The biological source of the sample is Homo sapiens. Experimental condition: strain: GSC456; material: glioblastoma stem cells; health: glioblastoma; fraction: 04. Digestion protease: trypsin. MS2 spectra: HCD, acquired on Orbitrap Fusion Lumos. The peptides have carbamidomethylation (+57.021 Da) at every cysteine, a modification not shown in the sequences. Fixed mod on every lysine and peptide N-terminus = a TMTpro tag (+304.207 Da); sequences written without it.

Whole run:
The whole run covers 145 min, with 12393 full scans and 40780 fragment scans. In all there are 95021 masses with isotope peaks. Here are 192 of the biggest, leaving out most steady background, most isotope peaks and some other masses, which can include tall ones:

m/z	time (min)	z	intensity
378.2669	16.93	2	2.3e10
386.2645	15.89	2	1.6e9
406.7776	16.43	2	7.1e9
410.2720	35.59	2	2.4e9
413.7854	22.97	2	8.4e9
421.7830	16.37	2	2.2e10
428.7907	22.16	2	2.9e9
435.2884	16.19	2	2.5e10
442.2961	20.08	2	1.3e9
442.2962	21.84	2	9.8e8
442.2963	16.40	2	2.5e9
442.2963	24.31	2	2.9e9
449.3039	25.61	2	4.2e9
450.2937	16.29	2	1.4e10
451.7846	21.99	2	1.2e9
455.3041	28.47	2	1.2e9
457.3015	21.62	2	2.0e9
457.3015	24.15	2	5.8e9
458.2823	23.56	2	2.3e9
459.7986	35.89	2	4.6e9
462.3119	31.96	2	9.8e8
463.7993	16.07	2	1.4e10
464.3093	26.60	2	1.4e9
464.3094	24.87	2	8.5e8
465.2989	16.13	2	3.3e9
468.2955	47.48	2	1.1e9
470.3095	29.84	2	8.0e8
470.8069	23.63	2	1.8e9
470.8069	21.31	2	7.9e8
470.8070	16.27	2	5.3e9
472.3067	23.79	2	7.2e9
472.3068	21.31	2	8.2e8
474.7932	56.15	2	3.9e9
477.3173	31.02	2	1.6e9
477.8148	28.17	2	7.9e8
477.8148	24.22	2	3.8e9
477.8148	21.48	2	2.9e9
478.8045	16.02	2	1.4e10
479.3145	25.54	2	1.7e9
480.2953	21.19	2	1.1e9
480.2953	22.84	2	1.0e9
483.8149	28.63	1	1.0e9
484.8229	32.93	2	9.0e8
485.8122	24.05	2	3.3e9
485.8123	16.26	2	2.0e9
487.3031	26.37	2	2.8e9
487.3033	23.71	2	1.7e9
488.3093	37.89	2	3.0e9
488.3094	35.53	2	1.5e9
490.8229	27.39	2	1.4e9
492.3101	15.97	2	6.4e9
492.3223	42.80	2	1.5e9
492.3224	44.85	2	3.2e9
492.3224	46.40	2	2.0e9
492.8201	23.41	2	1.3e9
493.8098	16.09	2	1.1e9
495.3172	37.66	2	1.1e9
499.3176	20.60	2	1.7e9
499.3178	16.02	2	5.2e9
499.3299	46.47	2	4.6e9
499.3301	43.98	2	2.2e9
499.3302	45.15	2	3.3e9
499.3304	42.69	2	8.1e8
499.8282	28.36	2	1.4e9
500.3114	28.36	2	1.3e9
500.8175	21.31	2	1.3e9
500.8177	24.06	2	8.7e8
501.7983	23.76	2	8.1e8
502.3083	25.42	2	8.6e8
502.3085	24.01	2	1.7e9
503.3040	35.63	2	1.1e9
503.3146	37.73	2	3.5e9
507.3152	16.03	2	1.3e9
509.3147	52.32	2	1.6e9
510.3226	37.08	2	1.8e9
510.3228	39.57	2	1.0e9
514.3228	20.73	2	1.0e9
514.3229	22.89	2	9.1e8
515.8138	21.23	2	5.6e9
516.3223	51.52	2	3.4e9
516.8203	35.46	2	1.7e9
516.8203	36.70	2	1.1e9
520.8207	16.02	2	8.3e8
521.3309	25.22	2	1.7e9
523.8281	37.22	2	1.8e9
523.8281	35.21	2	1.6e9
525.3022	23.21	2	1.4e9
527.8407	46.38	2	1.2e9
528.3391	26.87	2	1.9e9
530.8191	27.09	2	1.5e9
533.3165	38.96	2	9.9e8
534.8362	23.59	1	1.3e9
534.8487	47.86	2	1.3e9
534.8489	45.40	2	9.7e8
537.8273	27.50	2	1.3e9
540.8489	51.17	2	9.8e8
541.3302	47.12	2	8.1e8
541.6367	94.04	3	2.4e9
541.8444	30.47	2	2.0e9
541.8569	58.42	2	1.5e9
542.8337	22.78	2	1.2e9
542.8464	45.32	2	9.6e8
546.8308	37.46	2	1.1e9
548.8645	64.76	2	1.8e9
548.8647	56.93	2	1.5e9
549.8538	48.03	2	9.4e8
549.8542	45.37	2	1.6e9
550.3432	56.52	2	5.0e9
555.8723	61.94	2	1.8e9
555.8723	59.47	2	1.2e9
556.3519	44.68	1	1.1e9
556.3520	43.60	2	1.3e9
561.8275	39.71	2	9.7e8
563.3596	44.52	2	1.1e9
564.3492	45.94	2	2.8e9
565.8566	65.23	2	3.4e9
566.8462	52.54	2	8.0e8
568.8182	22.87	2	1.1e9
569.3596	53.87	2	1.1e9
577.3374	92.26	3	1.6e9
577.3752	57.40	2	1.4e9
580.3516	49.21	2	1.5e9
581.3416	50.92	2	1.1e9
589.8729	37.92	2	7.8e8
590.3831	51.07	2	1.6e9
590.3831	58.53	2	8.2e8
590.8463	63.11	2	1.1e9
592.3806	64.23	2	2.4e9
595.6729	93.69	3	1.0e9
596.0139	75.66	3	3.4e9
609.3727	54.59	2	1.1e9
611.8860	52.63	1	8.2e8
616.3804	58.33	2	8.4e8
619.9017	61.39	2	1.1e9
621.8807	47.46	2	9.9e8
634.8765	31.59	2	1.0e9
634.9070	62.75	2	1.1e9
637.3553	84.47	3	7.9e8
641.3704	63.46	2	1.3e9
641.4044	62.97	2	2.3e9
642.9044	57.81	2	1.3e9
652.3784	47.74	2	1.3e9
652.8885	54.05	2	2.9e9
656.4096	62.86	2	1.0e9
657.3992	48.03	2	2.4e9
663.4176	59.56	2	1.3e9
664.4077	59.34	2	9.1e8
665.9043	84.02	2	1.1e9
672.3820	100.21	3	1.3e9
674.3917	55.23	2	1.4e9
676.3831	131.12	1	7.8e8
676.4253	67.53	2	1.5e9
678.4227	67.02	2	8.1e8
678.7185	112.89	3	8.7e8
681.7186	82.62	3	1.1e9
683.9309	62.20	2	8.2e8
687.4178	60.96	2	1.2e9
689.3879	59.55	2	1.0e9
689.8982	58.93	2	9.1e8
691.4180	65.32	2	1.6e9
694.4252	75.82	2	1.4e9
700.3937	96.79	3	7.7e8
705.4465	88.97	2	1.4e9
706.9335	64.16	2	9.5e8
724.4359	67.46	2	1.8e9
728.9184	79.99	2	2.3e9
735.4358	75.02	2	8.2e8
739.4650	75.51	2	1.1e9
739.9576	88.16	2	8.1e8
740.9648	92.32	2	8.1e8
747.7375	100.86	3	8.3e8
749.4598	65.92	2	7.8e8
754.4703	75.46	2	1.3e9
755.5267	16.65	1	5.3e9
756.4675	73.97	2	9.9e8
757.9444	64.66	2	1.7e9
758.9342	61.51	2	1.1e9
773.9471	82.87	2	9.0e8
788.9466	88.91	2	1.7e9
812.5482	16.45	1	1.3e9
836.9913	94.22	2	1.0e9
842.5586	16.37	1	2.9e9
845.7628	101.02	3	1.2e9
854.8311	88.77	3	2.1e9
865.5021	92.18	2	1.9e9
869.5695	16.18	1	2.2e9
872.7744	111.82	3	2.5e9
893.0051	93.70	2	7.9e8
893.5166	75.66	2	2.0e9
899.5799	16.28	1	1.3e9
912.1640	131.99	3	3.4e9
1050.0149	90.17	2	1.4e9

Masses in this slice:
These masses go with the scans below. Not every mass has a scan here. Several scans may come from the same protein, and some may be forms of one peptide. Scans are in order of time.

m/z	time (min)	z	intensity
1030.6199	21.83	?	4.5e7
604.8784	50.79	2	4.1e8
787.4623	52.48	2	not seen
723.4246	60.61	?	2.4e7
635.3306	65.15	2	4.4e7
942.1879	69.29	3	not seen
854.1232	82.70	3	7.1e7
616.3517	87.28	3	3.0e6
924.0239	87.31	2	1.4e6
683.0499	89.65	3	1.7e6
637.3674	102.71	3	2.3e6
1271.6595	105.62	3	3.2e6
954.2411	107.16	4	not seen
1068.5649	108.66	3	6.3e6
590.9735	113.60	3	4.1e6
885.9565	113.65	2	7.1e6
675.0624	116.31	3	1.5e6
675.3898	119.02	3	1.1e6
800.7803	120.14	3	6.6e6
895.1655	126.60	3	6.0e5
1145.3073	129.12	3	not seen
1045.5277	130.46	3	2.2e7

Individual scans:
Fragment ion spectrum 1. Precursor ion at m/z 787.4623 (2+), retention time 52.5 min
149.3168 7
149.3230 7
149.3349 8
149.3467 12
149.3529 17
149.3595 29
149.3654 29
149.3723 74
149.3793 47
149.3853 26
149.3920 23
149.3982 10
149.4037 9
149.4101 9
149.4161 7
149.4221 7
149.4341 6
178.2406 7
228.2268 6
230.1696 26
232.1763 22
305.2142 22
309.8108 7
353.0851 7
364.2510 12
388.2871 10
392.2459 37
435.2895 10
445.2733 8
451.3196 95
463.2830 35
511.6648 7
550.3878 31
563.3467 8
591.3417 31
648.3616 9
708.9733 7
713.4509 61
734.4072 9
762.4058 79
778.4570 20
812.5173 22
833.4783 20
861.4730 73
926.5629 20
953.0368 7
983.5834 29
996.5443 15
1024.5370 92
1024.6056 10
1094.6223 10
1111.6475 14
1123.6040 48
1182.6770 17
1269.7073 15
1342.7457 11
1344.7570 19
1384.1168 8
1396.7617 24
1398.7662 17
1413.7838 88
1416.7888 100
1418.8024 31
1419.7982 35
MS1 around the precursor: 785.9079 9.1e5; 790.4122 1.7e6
Peak assignments: no ion series assigned
Sequences that fit: unidentified

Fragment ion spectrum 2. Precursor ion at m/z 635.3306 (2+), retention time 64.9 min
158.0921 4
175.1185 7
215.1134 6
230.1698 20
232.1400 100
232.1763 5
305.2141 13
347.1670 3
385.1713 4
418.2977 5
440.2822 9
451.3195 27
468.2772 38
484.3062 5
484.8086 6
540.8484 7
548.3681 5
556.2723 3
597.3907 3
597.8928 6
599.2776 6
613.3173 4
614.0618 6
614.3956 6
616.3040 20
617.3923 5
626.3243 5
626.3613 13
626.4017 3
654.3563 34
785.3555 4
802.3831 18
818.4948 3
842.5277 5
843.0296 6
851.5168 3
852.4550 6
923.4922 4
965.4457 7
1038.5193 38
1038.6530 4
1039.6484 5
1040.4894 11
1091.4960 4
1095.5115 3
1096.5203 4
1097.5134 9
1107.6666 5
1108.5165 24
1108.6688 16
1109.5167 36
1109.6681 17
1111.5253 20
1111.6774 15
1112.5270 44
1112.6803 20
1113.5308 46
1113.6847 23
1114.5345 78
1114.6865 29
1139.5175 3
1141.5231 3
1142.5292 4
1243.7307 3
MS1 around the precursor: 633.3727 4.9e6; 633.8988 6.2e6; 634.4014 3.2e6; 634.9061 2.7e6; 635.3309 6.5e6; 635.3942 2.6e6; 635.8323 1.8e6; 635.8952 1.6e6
Peak assignments: 175.1185 y1 +R, 232.1400 y2 +G, 347.1670 y3 +D, 616.3040 y6 +PTA, 802.3831 y7 +W, 468.2772 b1 +Y, 654.3563 b2 +W, 852.4550 b4 +PT, 923.4922 b5 +A, 1038.5193 b6 +D, 158.0921 y1-NH3, 215.1134 y2-NH3, 599.2776 y6-NH3, 785.3555 y7-NH3, 440.2822 a1, 626.3613 a2, 626.3243 p-H2O^2, 385.1713 int PTAD, 305.2141 intact tag
Sequences that fit:
#1 YWPTADGR	99%

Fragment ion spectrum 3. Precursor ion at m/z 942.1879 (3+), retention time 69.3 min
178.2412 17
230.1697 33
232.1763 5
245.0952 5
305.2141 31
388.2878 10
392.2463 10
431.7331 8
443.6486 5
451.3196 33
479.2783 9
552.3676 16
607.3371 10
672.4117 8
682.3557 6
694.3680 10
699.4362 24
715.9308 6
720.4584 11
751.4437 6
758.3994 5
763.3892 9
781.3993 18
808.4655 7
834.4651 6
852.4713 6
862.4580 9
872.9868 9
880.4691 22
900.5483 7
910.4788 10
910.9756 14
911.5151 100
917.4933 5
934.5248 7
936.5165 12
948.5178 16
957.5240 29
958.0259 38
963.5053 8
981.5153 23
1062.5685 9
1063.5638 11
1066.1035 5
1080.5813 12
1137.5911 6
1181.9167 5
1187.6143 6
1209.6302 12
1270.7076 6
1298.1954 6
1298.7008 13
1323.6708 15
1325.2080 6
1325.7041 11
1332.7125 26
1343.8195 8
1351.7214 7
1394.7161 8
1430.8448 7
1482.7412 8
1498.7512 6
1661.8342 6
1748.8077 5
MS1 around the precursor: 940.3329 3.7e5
Peak assignments: 451.3196 y1 +K, 552.3676 y2 +T, 699.4362 y3 +F, 911.5151 y5 +PD, 1343.8195 y6 +K, 672.4117 y6^2, 1430.8448 y7 +S, 715.9308 y7^2, 751.4437 y8^2 +A, 808.4655 y9^2 +N, 872.9868 y10^2 +E, 1066.1035 y14^2, 392.2463 b1 +S, 479.2783 b2 +S, 607.3371 b3 +Q, 694.3680 b4 +S, 781.3993 b5 +S, 880.4691 b6 +V, 981.5153 b7 +T, 1080.5813 b8 +V, 1209.6302 b9 +E, 1323.6708 b10 +N, 1394.7161 b11 +A, 957.5240 b13^2 +SK, 1063.5638 b15^2 +PD, 1187.6143 b17^2 +FT, 763.3892 b5-H2O, 862.4580 b6-H2O, 963.5053 b7-H2O, 1062.5685 b8-H2O, 948.5178 b13-H2O^2, 852.4713 a6, 936.5165 p-NH3^3, 305.2141 intact tag, 958.0259 b13^2 isotope
Sequences that fit:
#1 SSQSSVTVENASKPDFTK	99%

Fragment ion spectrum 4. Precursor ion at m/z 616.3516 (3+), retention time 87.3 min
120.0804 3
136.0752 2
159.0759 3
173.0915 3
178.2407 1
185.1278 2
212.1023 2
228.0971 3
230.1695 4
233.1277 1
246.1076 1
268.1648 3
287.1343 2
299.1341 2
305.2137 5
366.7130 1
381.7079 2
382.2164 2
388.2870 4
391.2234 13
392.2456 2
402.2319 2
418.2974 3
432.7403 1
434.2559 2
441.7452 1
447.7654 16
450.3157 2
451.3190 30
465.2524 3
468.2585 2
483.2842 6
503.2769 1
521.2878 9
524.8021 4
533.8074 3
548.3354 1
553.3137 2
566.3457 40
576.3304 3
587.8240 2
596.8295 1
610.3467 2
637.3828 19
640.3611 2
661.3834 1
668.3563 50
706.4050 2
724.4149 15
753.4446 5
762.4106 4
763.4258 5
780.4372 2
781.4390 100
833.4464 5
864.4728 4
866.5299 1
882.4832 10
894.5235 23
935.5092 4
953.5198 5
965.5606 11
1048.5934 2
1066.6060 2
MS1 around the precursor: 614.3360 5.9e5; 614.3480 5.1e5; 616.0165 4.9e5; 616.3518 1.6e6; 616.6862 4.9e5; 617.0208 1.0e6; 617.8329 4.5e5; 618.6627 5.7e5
Peak assignments: 451.3190 y1 +K, 566.3457 y2 +D, 637.3828 y3 +A, 724.4149 y4 +S, 391.2234 y5^2 +G, 882.4832 y6 +T, 441.7452 y6^2, 953.5198 y7 +A, 533.8074 y8^2 +L, 392.2456 b1 +S, 521.2878 b2 +E, 668.3563 b3 +F, 781.4390 b4 +I, 894.5235 b5 +L, 965.5606 b6 +A, 1066.6060 b7 +T, 548.3354 y2-H2O, 706.4050 y4-H2O, 382.2164 y5-H2O^2, 864.4728 y6-H2O, 432.7403 y6-H2O^2, 935.5092 y7-H2O, 468.2585 y7-H2O^2, 524.8021 y8-H2O^2, 503.2769 b2-H2O, 763.4258 b4-H2O, 1048.5934 b7-H2O, 640.3611 a3, 753.4446 a4, 866.5299 a5, 610.3467 p-H2O^3, 159.0759 int TG, 173.0915 int AT, 185.1278 int LA, 228.0971 int TGS-H2O, 246.1076 int TGS, 120.0804 imm(F), 305.2137 intact tag
Sequences that fit:
#1 SEFILATGSADK	99%

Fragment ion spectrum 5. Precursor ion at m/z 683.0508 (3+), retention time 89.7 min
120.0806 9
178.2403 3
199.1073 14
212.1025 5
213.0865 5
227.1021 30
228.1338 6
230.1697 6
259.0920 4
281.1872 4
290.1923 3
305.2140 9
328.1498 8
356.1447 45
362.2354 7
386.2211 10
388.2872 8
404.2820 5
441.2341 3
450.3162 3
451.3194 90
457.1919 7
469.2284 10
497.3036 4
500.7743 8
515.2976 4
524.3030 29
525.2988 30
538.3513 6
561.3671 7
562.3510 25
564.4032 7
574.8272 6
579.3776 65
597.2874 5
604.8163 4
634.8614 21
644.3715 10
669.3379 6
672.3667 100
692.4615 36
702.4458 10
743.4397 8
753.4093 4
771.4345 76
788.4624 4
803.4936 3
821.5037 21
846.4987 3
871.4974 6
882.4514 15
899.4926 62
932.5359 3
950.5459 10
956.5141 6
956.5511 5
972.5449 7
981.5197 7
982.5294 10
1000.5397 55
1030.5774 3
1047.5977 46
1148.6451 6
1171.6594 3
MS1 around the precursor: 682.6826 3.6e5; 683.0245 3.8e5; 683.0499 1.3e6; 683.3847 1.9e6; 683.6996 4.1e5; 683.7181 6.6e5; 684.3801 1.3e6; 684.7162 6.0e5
Peak assignments: 451.3194 y1 +K, 579.3776 y2 +Q, 290.1923 y2^2, 692.4615 y3 +L, 821.5037 y4 +E, 950.5459 y5 +E, 1047.5977 y6 +P, 524.3030 y6^2, 1148.6451 y7 +T, 574.8272 y7^2, 362.2354 b1 +G, 525.2988 b2 +Y, 672.3667 b3 +F, 771.4345 b4 +V, 899.4926 b5 +Q, 1000.5397 b6 +T, 561.3671 y2-H2O, 562.3510 y2-NH3, 803.4936 y4-H2O, 932.5359 y5-H2O, 1030.5774 y6-NH3, 515.2976 y6-H2O^2, 753.4093 y10-NH3^2, 982.5294 b6-H2O, 497.3036 a2, 644.3715 a3, 743.4397 a4, 871.4974 a5, 972.5449 a6, 199.1073 int TP, 227.1021 int PE, 228.1338 int VQ, 259.0920 int EE, 328.1498 int TPE, 356.1447 int PEE, 457.1919 int TPEE, 469.2284 int PEEL, 597.2874 int PEELQ, 120.0806 imm(F), 305.2140 intact tag
Sequences that fit:
#1 GYFVQTPEELQK	99%

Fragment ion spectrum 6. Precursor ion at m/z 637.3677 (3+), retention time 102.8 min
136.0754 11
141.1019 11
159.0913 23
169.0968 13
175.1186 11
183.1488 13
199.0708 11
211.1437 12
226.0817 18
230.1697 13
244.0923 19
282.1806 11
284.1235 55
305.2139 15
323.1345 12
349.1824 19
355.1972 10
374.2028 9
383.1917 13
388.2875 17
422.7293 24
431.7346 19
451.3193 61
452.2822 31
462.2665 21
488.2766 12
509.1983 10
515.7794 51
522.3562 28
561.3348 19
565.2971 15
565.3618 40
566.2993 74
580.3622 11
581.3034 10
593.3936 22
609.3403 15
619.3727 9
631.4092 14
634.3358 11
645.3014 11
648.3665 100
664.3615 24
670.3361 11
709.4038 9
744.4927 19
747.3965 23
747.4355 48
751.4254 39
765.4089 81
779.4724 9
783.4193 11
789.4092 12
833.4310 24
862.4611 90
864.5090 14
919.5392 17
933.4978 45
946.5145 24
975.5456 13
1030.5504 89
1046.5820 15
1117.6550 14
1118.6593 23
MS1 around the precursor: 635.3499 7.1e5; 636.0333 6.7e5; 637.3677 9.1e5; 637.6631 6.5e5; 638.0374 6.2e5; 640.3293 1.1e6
Peak assignments: 451.3193 y1 +K, 565.3618 y2 +N, 751.4254 y4 +DA, 864.5090 y5 +L, 452.2822 b1 +F, 664.3615 b3 +PD, 765.4089 b4 +T, 862.4611 b5 +P, 975.5456 b6 +L, 1046.5820 b7 +A, 619.3727 y3-NH3, 747.3965 b4-H2O, 282.1806 int PLA, 305.2139 intact tag
Sequences that fit:
#1 FPDTPLALDANK	99%

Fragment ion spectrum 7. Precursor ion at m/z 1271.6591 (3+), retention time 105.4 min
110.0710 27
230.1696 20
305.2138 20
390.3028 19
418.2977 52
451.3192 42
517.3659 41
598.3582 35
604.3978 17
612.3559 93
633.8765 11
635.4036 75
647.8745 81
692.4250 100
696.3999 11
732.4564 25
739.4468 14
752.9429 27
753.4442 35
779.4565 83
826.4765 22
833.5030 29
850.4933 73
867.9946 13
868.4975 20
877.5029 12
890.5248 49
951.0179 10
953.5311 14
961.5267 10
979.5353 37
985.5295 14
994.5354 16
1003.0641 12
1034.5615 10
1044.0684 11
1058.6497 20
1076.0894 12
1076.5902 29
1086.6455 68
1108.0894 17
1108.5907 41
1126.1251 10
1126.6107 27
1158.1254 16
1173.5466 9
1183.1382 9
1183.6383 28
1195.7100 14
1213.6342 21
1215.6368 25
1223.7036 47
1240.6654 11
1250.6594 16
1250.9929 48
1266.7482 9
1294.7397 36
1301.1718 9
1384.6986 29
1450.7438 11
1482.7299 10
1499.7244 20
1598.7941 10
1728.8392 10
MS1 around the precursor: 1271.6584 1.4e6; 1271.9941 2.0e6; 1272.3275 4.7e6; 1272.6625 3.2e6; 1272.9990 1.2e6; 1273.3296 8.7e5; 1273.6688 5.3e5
Peak assignments: 451.3192 y1 +K, 635.4036 y3 +PS, 692.4250 y4 +G, 779.4565 y5 +S, 850.4933 y6 +A, 979.5353 y7 +E, 1126.6107 y8 +F, 1213.6342 y9 +S, 1384.6986 y11 +GN, 1499.7244 y12 +D, 1598.7941 y13 +V, 418.2977 b1 +L, 517.3659 b2 +V, 604.3978 b3 +S, 732.4564 b4 +Q, 833.5030 b5 +T, 890.5248 b6 +G, 1086.6455 b8 +PV, 1223.7036 b9 +H, 612.3559 b9^2, 1294.7397 b10 +A, 647.8745 b10^2, 696.3999 b11^2 +P, 752.9429 b12^2 +I, 826.4765 b13^2 +F, 1108.0894 b18^2, 961.5267 y7-H2O, 1108.5907 y8-H2O, 867.9946 b14-H2O^2, 985.5295 b16-NH3^2, 1034.5615 b17-H2O^2, 390.3028 a1, 1058.6497 a8, 1195.7100 a9, 1266.7482 a10, 110.0710 imm(H), 305.2138 intact tag, 753.4442 b12^2 isotope, 868.4975 b14-H2O^2 isotope
Sequences that fit:
#1 LVSQTGPVHAPIFTM[Oxidation]SVEVDGNSFEASGPSK	99%

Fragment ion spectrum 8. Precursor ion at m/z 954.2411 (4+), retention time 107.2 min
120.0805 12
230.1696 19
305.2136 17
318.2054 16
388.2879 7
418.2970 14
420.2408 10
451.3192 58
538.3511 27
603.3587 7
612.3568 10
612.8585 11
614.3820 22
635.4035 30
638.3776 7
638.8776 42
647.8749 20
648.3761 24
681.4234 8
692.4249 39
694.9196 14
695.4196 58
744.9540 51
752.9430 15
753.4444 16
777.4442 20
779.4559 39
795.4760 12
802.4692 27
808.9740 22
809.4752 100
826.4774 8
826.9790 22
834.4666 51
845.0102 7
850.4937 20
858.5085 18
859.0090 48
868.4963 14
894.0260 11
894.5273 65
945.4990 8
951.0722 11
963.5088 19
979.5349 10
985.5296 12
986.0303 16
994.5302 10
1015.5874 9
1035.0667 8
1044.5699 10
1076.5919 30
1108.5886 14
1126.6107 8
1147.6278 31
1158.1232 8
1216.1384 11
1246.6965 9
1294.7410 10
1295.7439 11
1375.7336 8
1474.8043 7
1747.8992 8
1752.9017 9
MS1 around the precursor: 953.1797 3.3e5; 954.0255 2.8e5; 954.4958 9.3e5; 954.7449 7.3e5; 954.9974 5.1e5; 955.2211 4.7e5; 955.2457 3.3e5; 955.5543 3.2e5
Peak assignments: no ion series assigned
Sequences that fit: none found

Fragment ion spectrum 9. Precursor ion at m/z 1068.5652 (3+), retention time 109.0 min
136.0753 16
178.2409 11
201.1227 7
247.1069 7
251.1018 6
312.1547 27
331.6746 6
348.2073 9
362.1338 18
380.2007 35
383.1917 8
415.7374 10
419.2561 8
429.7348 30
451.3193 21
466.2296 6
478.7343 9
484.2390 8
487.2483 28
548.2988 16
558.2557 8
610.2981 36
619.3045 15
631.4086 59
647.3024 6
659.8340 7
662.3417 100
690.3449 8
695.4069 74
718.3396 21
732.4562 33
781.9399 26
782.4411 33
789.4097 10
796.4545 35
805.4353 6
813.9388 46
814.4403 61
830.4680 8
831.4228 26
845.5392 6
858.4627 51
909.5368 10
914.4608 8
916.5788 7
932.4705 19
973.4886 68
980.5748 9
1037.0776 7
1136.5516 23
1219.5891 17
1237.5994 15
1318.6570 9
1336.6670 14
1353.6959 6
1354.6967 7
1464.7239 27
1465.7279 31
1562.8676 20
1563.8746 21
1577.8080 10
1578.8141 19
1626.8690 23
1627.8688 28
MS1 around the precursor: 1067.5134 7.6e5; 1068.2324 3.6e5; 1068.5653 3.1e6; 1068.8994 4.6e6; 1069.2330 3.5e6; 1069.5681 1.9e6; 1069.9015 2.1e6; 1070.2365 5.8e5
Peak assignments: 451.3193 y1 +K, 695.4069 y3 +PM[Oxidation], 348.2073 y3^2, 796.4545 y4 +T, 909.5368 y5 +I, 980.5748 y6 +A, 1626.8690 y12, 813.9388 y12^2, 419.2561 b1 +N, 548.2988 b2 +E, 662.3417 b3 +N, 858.4627 b5 +PV, 973.4886 b6 +D, 1136.5516 b7 +Y, 1237.5994 b8 +T, 1336.6670 b9 +V, 1464.7239 b10 +Q, 1577.8080 b11 +I, 631.4086 y3-CH4SO, 732.4562 y4-CH4SO, 845.5392 y5-CH4SO, 916.5788 y6-CH4SO, 1562.8676 y12-CH4SO, 781.9399 y12-CH4SO^2, 1219.5891 b8-H2O, 1318.6570 b9-H2O, 830.4680 a5, 201.1227 int TV, 312.1547 int PVD, 383.1917 int PPST, 484.2390 int PPSTT, 647.3024 int PPSTTY, 136.0753 imm(Y), 782.4411 y12-CH4SO^2 isotope, 814.4403 y12^2 isotope, 1465.7279 b10 isotope, 1563.8746 y12-CH4SO isotope, 1578.8141 b11 isotope, 1627.8688 y12 isotope
Sequences that fit:
#1 NENPVDYTVQIPPSTTYAITPM[Oxidation]K	99%

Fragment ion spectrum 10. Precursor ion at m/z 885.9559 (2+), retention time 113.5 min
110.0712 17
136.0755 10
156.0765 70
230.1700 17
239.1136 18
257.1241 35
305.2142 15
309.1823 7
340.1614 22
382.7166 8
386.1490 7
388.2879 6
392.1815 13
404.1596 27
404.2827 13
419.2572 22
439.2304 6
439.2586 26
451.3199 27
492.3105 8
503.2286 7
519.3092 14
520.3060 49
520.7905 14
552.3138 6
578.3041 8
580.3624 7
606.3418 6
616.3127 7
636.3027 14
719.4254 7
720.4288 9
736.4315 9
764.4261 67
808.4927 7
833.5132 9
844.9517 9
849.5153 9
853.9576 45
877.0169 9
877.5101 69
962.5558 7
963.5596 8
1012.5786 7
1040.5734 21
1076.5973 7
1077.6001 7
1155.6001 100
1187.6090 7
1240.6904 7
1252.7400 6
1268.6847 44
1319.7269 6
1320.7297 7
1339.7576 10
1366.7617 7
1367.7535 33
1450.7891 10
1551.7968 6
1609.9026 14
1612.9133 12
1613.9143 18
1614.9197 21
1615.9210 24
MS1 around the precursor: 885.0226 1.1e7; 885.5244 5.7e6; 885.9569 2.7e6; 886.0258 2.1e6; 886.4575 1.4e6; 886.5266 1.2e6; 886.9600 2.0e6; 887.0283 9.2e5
Peak assignments: 156.0765 y1 +H, 257.1241 y2 +T, 404.1596 y3 +M[Oxidation], 503.2286 y4 +V, 616.3127 y5 +L, 419.2572 b1 +N, 520.3060 b2 +T, 764.4261 b4 +PF, 877.5101 b5 +L, 1040.5734 b6 +Y, 1155.6001 b7 +D, 1268.6847 b8 +L, 1367.7535 b9 +V, 239.1136 y2-H2O, 340.1614 y3-CH4SO, 386.1490 y3-H2O, 439.2304 y4-CH4SO, 552.3138 y5-CH4SO, 1187.6090 y10-CH4SO, 1450.7891 b10-CH4SO, 492.3105 a2, 736.4315 a4, 849.5153 a5, 1012.5786 a6, 1240.6904 a8, 1339.7576 a9, 853.9576 p-CH4SO^2, 392.1815 int LYD, 636.3027 int PFLYD, 110.0712 imm(H), 136.0755 imm(Y), 305.2142 intact tag
Sequences that fit:
#1 NTPFLYDLVM[Oxidation]TH	99%

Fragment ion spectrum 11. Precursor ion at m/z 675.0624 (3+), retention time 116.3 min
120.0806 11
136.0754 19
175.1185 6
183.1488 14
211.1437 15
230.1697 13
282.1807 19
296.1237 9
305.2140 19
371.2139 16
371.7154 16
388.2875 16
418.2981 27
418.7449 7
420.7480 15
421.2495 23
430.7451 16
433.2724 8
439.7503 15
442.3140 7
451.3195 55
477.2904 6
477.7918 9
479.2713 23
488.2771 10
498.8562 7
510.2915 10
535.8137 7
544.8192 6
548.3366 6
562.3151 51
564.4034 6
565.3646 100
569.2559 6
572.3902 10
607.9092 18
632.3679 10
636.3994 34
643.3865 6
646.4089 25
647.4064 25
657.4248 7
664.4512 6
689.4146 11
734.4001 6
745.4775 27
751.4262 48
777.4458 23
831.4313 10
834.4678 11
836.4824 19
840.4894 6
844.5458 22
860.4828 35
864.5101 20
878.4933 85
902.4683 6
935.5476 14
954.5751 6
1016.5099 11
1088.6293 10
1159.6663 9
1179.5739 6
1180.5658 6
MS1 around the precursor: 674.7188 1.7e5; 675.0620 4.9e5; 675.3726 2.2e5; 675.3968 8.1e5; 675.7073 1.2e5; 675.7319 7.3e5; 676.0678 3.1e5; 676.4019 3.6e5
Compared with scan 6, the neutral mass is about 113.08 Da heavier. The peaks in common include that scan's y1, y4 and y5. Shifted by that mass: that scan's b1 to 565.3646 (b2 here), b3 to 777.4458 (b4 here), b4 to 878.4933 (b5 here), b6 to 1088.6293 (b7 here), b7 to 1159.6663 (b8 here).
Peak assignments: 451.3195 y1 +K, 636.3994 y3 +AN, 751.4262 y4 +D, 864.5101 y5 +L, 935.5476 y6 +A, 418.2981 b1 +L, 565.3646 b2 +F, 777.4458 b4 +PD, 878.4933 b5 +T, 1088.6293 b7 +PL, 1159.6663 b8 +A, 548.3366 y2-NH3, 734.4001 y4-NH3, 860.4828 b5-H2O, 183.1488 int PL-CO, 211.1437 int PL, 282.1807 int PLA, 510.2915 int PLALD, 120.0806 imm(F), 305.2140 intact tag
Sequences that fit:
#1 LFPDTPLALDANK	99%

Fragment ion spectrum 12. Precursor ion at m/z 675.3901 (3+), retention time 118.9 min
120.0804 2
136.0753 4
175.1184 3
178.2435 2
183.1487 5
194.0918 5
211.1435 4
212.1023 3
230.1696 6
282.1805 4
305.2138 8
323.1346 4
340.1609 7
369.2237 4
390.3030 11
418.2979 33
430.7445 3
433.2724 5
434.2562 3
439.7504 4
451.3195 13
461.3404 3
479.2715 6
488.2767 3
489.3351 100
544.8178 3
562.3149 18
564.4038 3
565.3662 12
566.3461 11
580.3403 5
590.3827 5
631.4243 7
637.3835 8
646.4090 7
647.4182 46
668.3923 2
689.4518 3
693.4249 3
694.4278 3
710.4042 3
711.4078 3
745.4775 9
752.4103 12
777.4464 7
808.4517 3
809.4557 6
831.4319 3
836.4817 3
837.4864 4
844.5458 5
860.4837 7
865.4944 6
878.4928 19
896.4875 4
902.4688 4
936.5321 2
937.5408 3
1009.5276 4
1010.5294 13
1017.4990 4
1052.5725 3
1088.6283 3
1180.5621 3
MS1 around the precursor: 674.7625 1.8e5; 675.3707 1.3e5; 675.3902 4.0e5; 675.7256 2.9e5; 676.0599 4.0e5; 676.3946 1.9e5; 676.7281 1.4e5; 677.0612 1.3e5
Against scan 11, this peptide measures about 0.98 Da heavier. Recurring here: scan 11's b1, b2, b4, b5, b7 and y1. Moved by the same mass: that scan's y3 to 637.3835, y4 to 752.4103, y5 to 865.4944, y6 to 936.5321.
Peak assignments: 451.3195 y1 +K, 566.3461 y2 +N[Deamidated], 637.3835 y3 +A, 752.4103 y4 +D, 865.4944 y5 +L, 936.5321 y6 +A, 418.2979 b1 +L, 565.3662 b2 +F, 777.4464 b4 +PD, 878.4928 b5 +T, 1088.6283 b7 +PL, 860.4837 b5-H2O, 390.3030 a1, 282.1805 int PLA, 120.0804 imm(F), 305.2138 intact tag, 937.5408 y6 isotope
Sequences that fit:
#1 LFPDTPLALDAN[Deamidated]K	99%

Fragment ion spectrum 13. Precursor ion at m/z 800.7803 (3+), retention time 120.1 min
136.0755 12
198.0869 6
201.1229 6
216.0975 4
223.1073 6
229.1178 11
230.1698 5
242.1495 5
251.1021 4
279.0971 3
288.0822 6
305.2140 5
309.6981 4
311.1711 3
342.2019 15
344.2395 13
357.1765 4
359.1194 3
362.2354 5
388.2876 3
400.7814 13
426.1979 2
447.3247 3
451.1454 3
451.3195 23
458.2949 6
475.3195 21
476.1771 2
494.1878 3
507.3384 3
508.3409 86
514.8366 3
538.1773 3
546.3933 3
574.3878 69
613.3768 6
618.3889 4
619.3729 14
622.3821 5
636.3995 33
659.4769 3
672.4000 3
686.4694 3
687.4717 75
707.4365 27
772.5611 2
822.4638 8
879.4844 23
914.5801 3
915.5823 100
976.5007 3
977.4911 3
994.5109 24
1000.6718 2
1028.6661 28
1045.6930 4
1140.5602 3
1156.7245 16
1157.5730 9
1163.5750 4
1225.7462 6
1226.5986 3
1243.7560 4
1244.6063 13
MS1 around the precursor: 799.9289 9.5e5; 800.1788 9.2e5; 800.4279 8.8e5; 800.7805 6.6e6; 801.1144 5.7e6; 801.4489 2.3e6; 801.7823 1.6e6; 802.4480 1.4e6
Peak assignments: 451.3195 y1 +K, 508.3409 y2 +G, 636.3995 y3 +Q, 707.4365 y4 +A, 822.4638 y5 +D, 879.4844 y6 +G, 994.5109 y7 +D, 1157.5730 y8 +Y, 1244.6063 y9 +S, 362.2354 b1 +G, 475.3195 b2 +L, 574.3878 b3 +V, 687.4717 b4 +L, 915.5823 b6 +LD, 1028.6661 b7 +L, 1156.7245 b8 +Q, 1243.7560 b9 +S, 618.3889 y3-H2O, 619.3729 y3-NH3, 976.5007 y7-H2O, 977.4911 y7-NH3, 1226.5986 y9-H2O, 1225.7462 b9-H2O, 447.3247 a2, 546.3933 a3, 659.4769 a4, 1000.6718 a7, 198.0869 int QS-H2O, 201.1229 int LD-CO, 216.0975 int QS, 223.1073 int SY-CO, 229.1178 int LD, 242.1495 int LQ, 251.1021 int SY, 279.0971 int YD, 288.0822 int DGD, 342.2019 int LLD, 357.1765 int DLQ, 359.1194 int DGDA, 451.1454 int YDGD, 494.1878 int QSYD, 136.0755 imm(Y), 305.2140 intact tag
Sequences that fit:
#1 GLVLLDLQSYDGDAQGK	99%

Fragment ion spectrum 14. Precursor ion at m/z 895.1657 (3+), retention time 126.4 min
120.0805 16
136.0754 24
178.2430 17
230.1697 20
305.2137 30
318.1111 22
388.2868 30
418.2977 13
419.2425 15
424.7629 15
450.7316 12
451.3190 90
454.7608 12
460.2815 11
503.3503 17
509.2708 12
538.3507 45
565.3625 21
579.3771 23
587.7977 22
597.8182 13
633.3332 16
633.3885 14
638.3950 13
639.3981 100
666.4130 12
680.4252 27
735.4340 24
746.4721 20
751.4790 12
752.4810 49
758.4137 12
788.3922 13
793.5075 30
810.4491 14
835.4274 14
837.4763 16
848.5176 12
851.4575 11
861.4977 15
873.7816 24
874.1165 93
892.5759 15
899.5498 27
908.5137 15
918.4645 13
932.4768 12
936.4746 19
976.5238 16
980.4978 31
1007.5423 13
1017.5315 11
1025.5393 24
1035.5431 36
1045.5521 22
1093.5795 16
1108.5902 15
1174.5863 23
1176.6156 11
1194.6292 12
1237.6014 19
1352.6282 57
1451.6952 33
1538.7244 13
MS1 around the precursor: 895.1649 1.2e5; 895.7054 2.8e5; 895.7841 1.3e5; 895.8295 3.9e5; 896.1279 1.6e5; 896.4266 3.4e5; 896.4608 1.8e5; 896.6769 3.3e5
Peak assignments: 451.3190 y1 +K, 810.4491 y4 +TEE, 1025.5393 y6 +SQ, 735.4340 b4, 848.5176 b5 +I, 120.0805 imm(F), 305.2137 intact tag
Sequences that fit:
#1 SPVFIAQVGQDLVSQTEEK	90%

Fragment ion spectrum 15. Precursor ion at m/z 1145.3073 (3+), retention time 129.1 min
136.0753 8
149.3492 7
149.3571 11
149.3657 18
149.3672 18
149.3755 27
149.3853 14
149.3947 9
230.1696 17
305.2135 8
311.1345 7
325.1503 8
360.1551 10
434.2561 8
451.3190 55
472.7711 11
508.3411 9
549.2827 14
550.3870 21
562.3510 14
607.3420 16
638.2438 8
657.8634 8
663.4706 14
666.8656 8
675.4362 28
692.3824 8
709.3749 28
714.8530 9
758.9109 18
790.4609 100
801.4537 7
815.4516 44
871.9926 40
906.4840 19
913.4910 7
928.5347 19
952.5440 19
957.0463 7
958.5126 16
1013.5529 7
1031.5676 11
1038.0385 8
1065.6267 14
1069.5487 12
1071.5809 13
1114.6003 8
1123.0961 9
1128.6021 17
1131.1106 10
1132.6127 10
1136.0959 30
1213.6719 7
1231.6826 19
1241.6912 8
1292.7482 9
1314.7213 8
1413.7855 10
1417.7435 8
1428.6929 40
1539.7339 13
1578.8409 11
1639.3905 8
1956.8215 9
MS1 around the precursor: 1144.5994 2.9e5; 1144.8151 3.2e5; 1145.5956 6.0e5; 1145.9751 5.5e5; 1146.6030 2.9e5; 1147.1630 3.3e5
Peak assignments: 451.3190 y1 +K, 550.3870 y2 +V, 663.4706 y3 +I, 952.5440 y5 +CE, 1065.6267 y6 +L, 1292.7482 y9 +GGI, 1578.8409 y13, 434.2561 b1 +E, 549.2827 b2 +D, 1417.7435 b7, 709.3749 b7^2, 758.9109 b8^2 +V, 815.4516 b9^2 +L, 871.9926 b10^2 +I, 928.5347 b11^2 +L, 957.0463 b12^2 +G, 1071.5809 b15^2 +GGD, 1128.6021 b17^2 +GG, 1241.6912 b19^2 +IL, 136.0753 imm(Y), 305.2135 intact tag
Sequences that fit:
#1 EDYTGKDVLILGGGDGGILCEIVK	99%

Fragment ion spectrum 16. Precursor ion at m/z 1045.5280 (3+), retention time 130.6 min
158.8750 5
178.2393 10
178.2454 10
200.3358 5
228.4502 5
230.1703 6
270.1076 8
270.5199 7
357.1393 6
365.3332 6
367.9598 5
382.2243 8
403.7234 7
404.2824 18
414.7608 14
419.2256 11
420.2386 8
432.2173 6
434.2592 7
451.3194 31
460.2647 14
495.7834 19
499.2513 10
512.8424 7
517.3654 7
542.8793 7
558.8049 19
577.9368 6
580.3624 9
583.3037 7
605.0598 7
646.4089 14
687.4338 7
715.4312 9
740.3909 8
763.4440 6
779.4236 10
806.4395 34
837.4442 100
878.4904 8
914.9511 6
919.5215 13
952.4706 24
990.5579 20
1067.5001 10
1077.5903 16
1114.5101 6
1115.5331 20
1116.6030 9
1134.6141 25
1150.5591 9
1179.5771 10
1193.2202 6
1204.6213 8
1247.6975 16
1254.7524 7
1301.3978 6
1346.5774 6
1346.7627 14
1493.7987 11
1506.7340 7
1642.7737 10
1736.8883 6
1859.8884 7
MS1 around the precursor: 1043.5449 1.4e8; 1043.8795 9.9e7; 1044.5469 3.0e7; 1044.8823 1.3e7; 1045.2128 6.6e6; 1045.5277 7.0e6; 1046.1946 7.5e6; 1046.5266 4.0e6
Peak assignments: 451.3194 y1 +K, 580.3624 y2 +E, 740.3909 y3 +C, 837.4442 y4 +P, 419.2256 y4^2, 952.4706 y5 +D, 1115.5331 y6 +Y, 404.2824 b1 +V, 517.3654 b2 +L, 646.4089 b3 +E, 806.4395 b4 +C, 919.5215 b5 +L, 990.5579 b6 +A, 1077.5903 b7 +S, 1134.6141 b8 +G, 1247.6975 b9 +I, 1346.7627 b10 +V, 1493.7987 b11 +M[Oxidation], 1116.6030 b8-H2O, 270.1076 int PDG, 357.1393 int PDGS
Sequences that fit:
#1 VLECLASGIVM[Oxidation]PDGSGIYDPCEK	99%

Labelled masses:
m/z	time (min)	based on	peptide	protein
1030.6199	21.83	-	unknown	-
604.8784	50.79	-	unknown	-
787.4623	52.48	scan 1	unknown	-
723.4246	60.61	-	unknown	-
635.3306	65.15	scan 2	YWPTADGR	SMS
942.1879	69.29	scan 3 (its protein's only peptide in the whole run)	SSQSSVTVENASKPDFTK	ZNF280C (rests on one peptide)
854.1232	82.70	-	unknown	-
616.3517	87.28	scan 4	SEFILATGSADK	RBBP4 (or a close relative)
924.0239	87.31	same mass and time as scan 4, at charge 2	SEFILATGSADK	RBBP4 (or a close relative)
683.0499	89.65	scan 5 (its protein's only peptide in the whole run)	GYFVQTPEELQK	HACL1 (rests on one peptide)
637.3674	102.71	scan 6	FPDTPLALDANK	ILF3
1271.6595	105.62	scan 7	LVSQTGPVHAPIFTM[Oxidation]SVEVDGNSFEASGPSK	ILF3
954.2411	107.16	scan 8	unknown	-
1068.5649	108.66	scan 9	NENPVDYTVQIPPSTTYAITPM[Oxidation]K	ILF3
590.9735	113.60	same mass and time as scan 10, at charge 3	NTPFLYDLVM[Oxidation]TH	RBBP4 (or a close relative)
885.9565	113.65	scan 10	NTPFLYDLVM[Oxidation]TH	RBBP4 (or a close relative)
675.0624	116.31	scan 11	LFPDTPLALDANK	ILF3
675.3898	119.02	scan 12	LFPDTPLALDAN[Deamidated]K	ILF3
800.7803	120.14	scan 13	GLVLLDLQSYDGDAQGK	SMS
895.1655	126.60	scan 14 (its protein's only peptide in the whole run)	SPVFIAQVGQDLVSQTEEK	GRK5 (rests on one peptide)
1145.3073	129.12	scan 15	EDYTGKDVLILGGGDGGILCEIVK	SMS
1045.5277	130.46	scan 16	VLECLASGIVM[Oxidation]PDGSGIYDPCEK	ILF3

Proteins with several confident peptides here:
- Scans 2, 13 and 15: 3 peptides of Spermine synthase (SMS, P52788). These scans cover residues 67-83, 123-130 and 187-210 of its 366 residues.
- Scans 4 and 10: 2 peptides of Histone-binding protein RBBP4 (RBBP4, Q09028). These scans cover residues 27-38 and 285-296 of its 425 residues. Each could also come from a close relative.
- Scans 6, 7, 9, 11, 12 and 16: 5 peptides of Interleukin enhancer-binding factor 3 (ILF3, Q12906). These scans cover residues 275-297, 349-371, 420-450 and 588-600 of its 894 residues.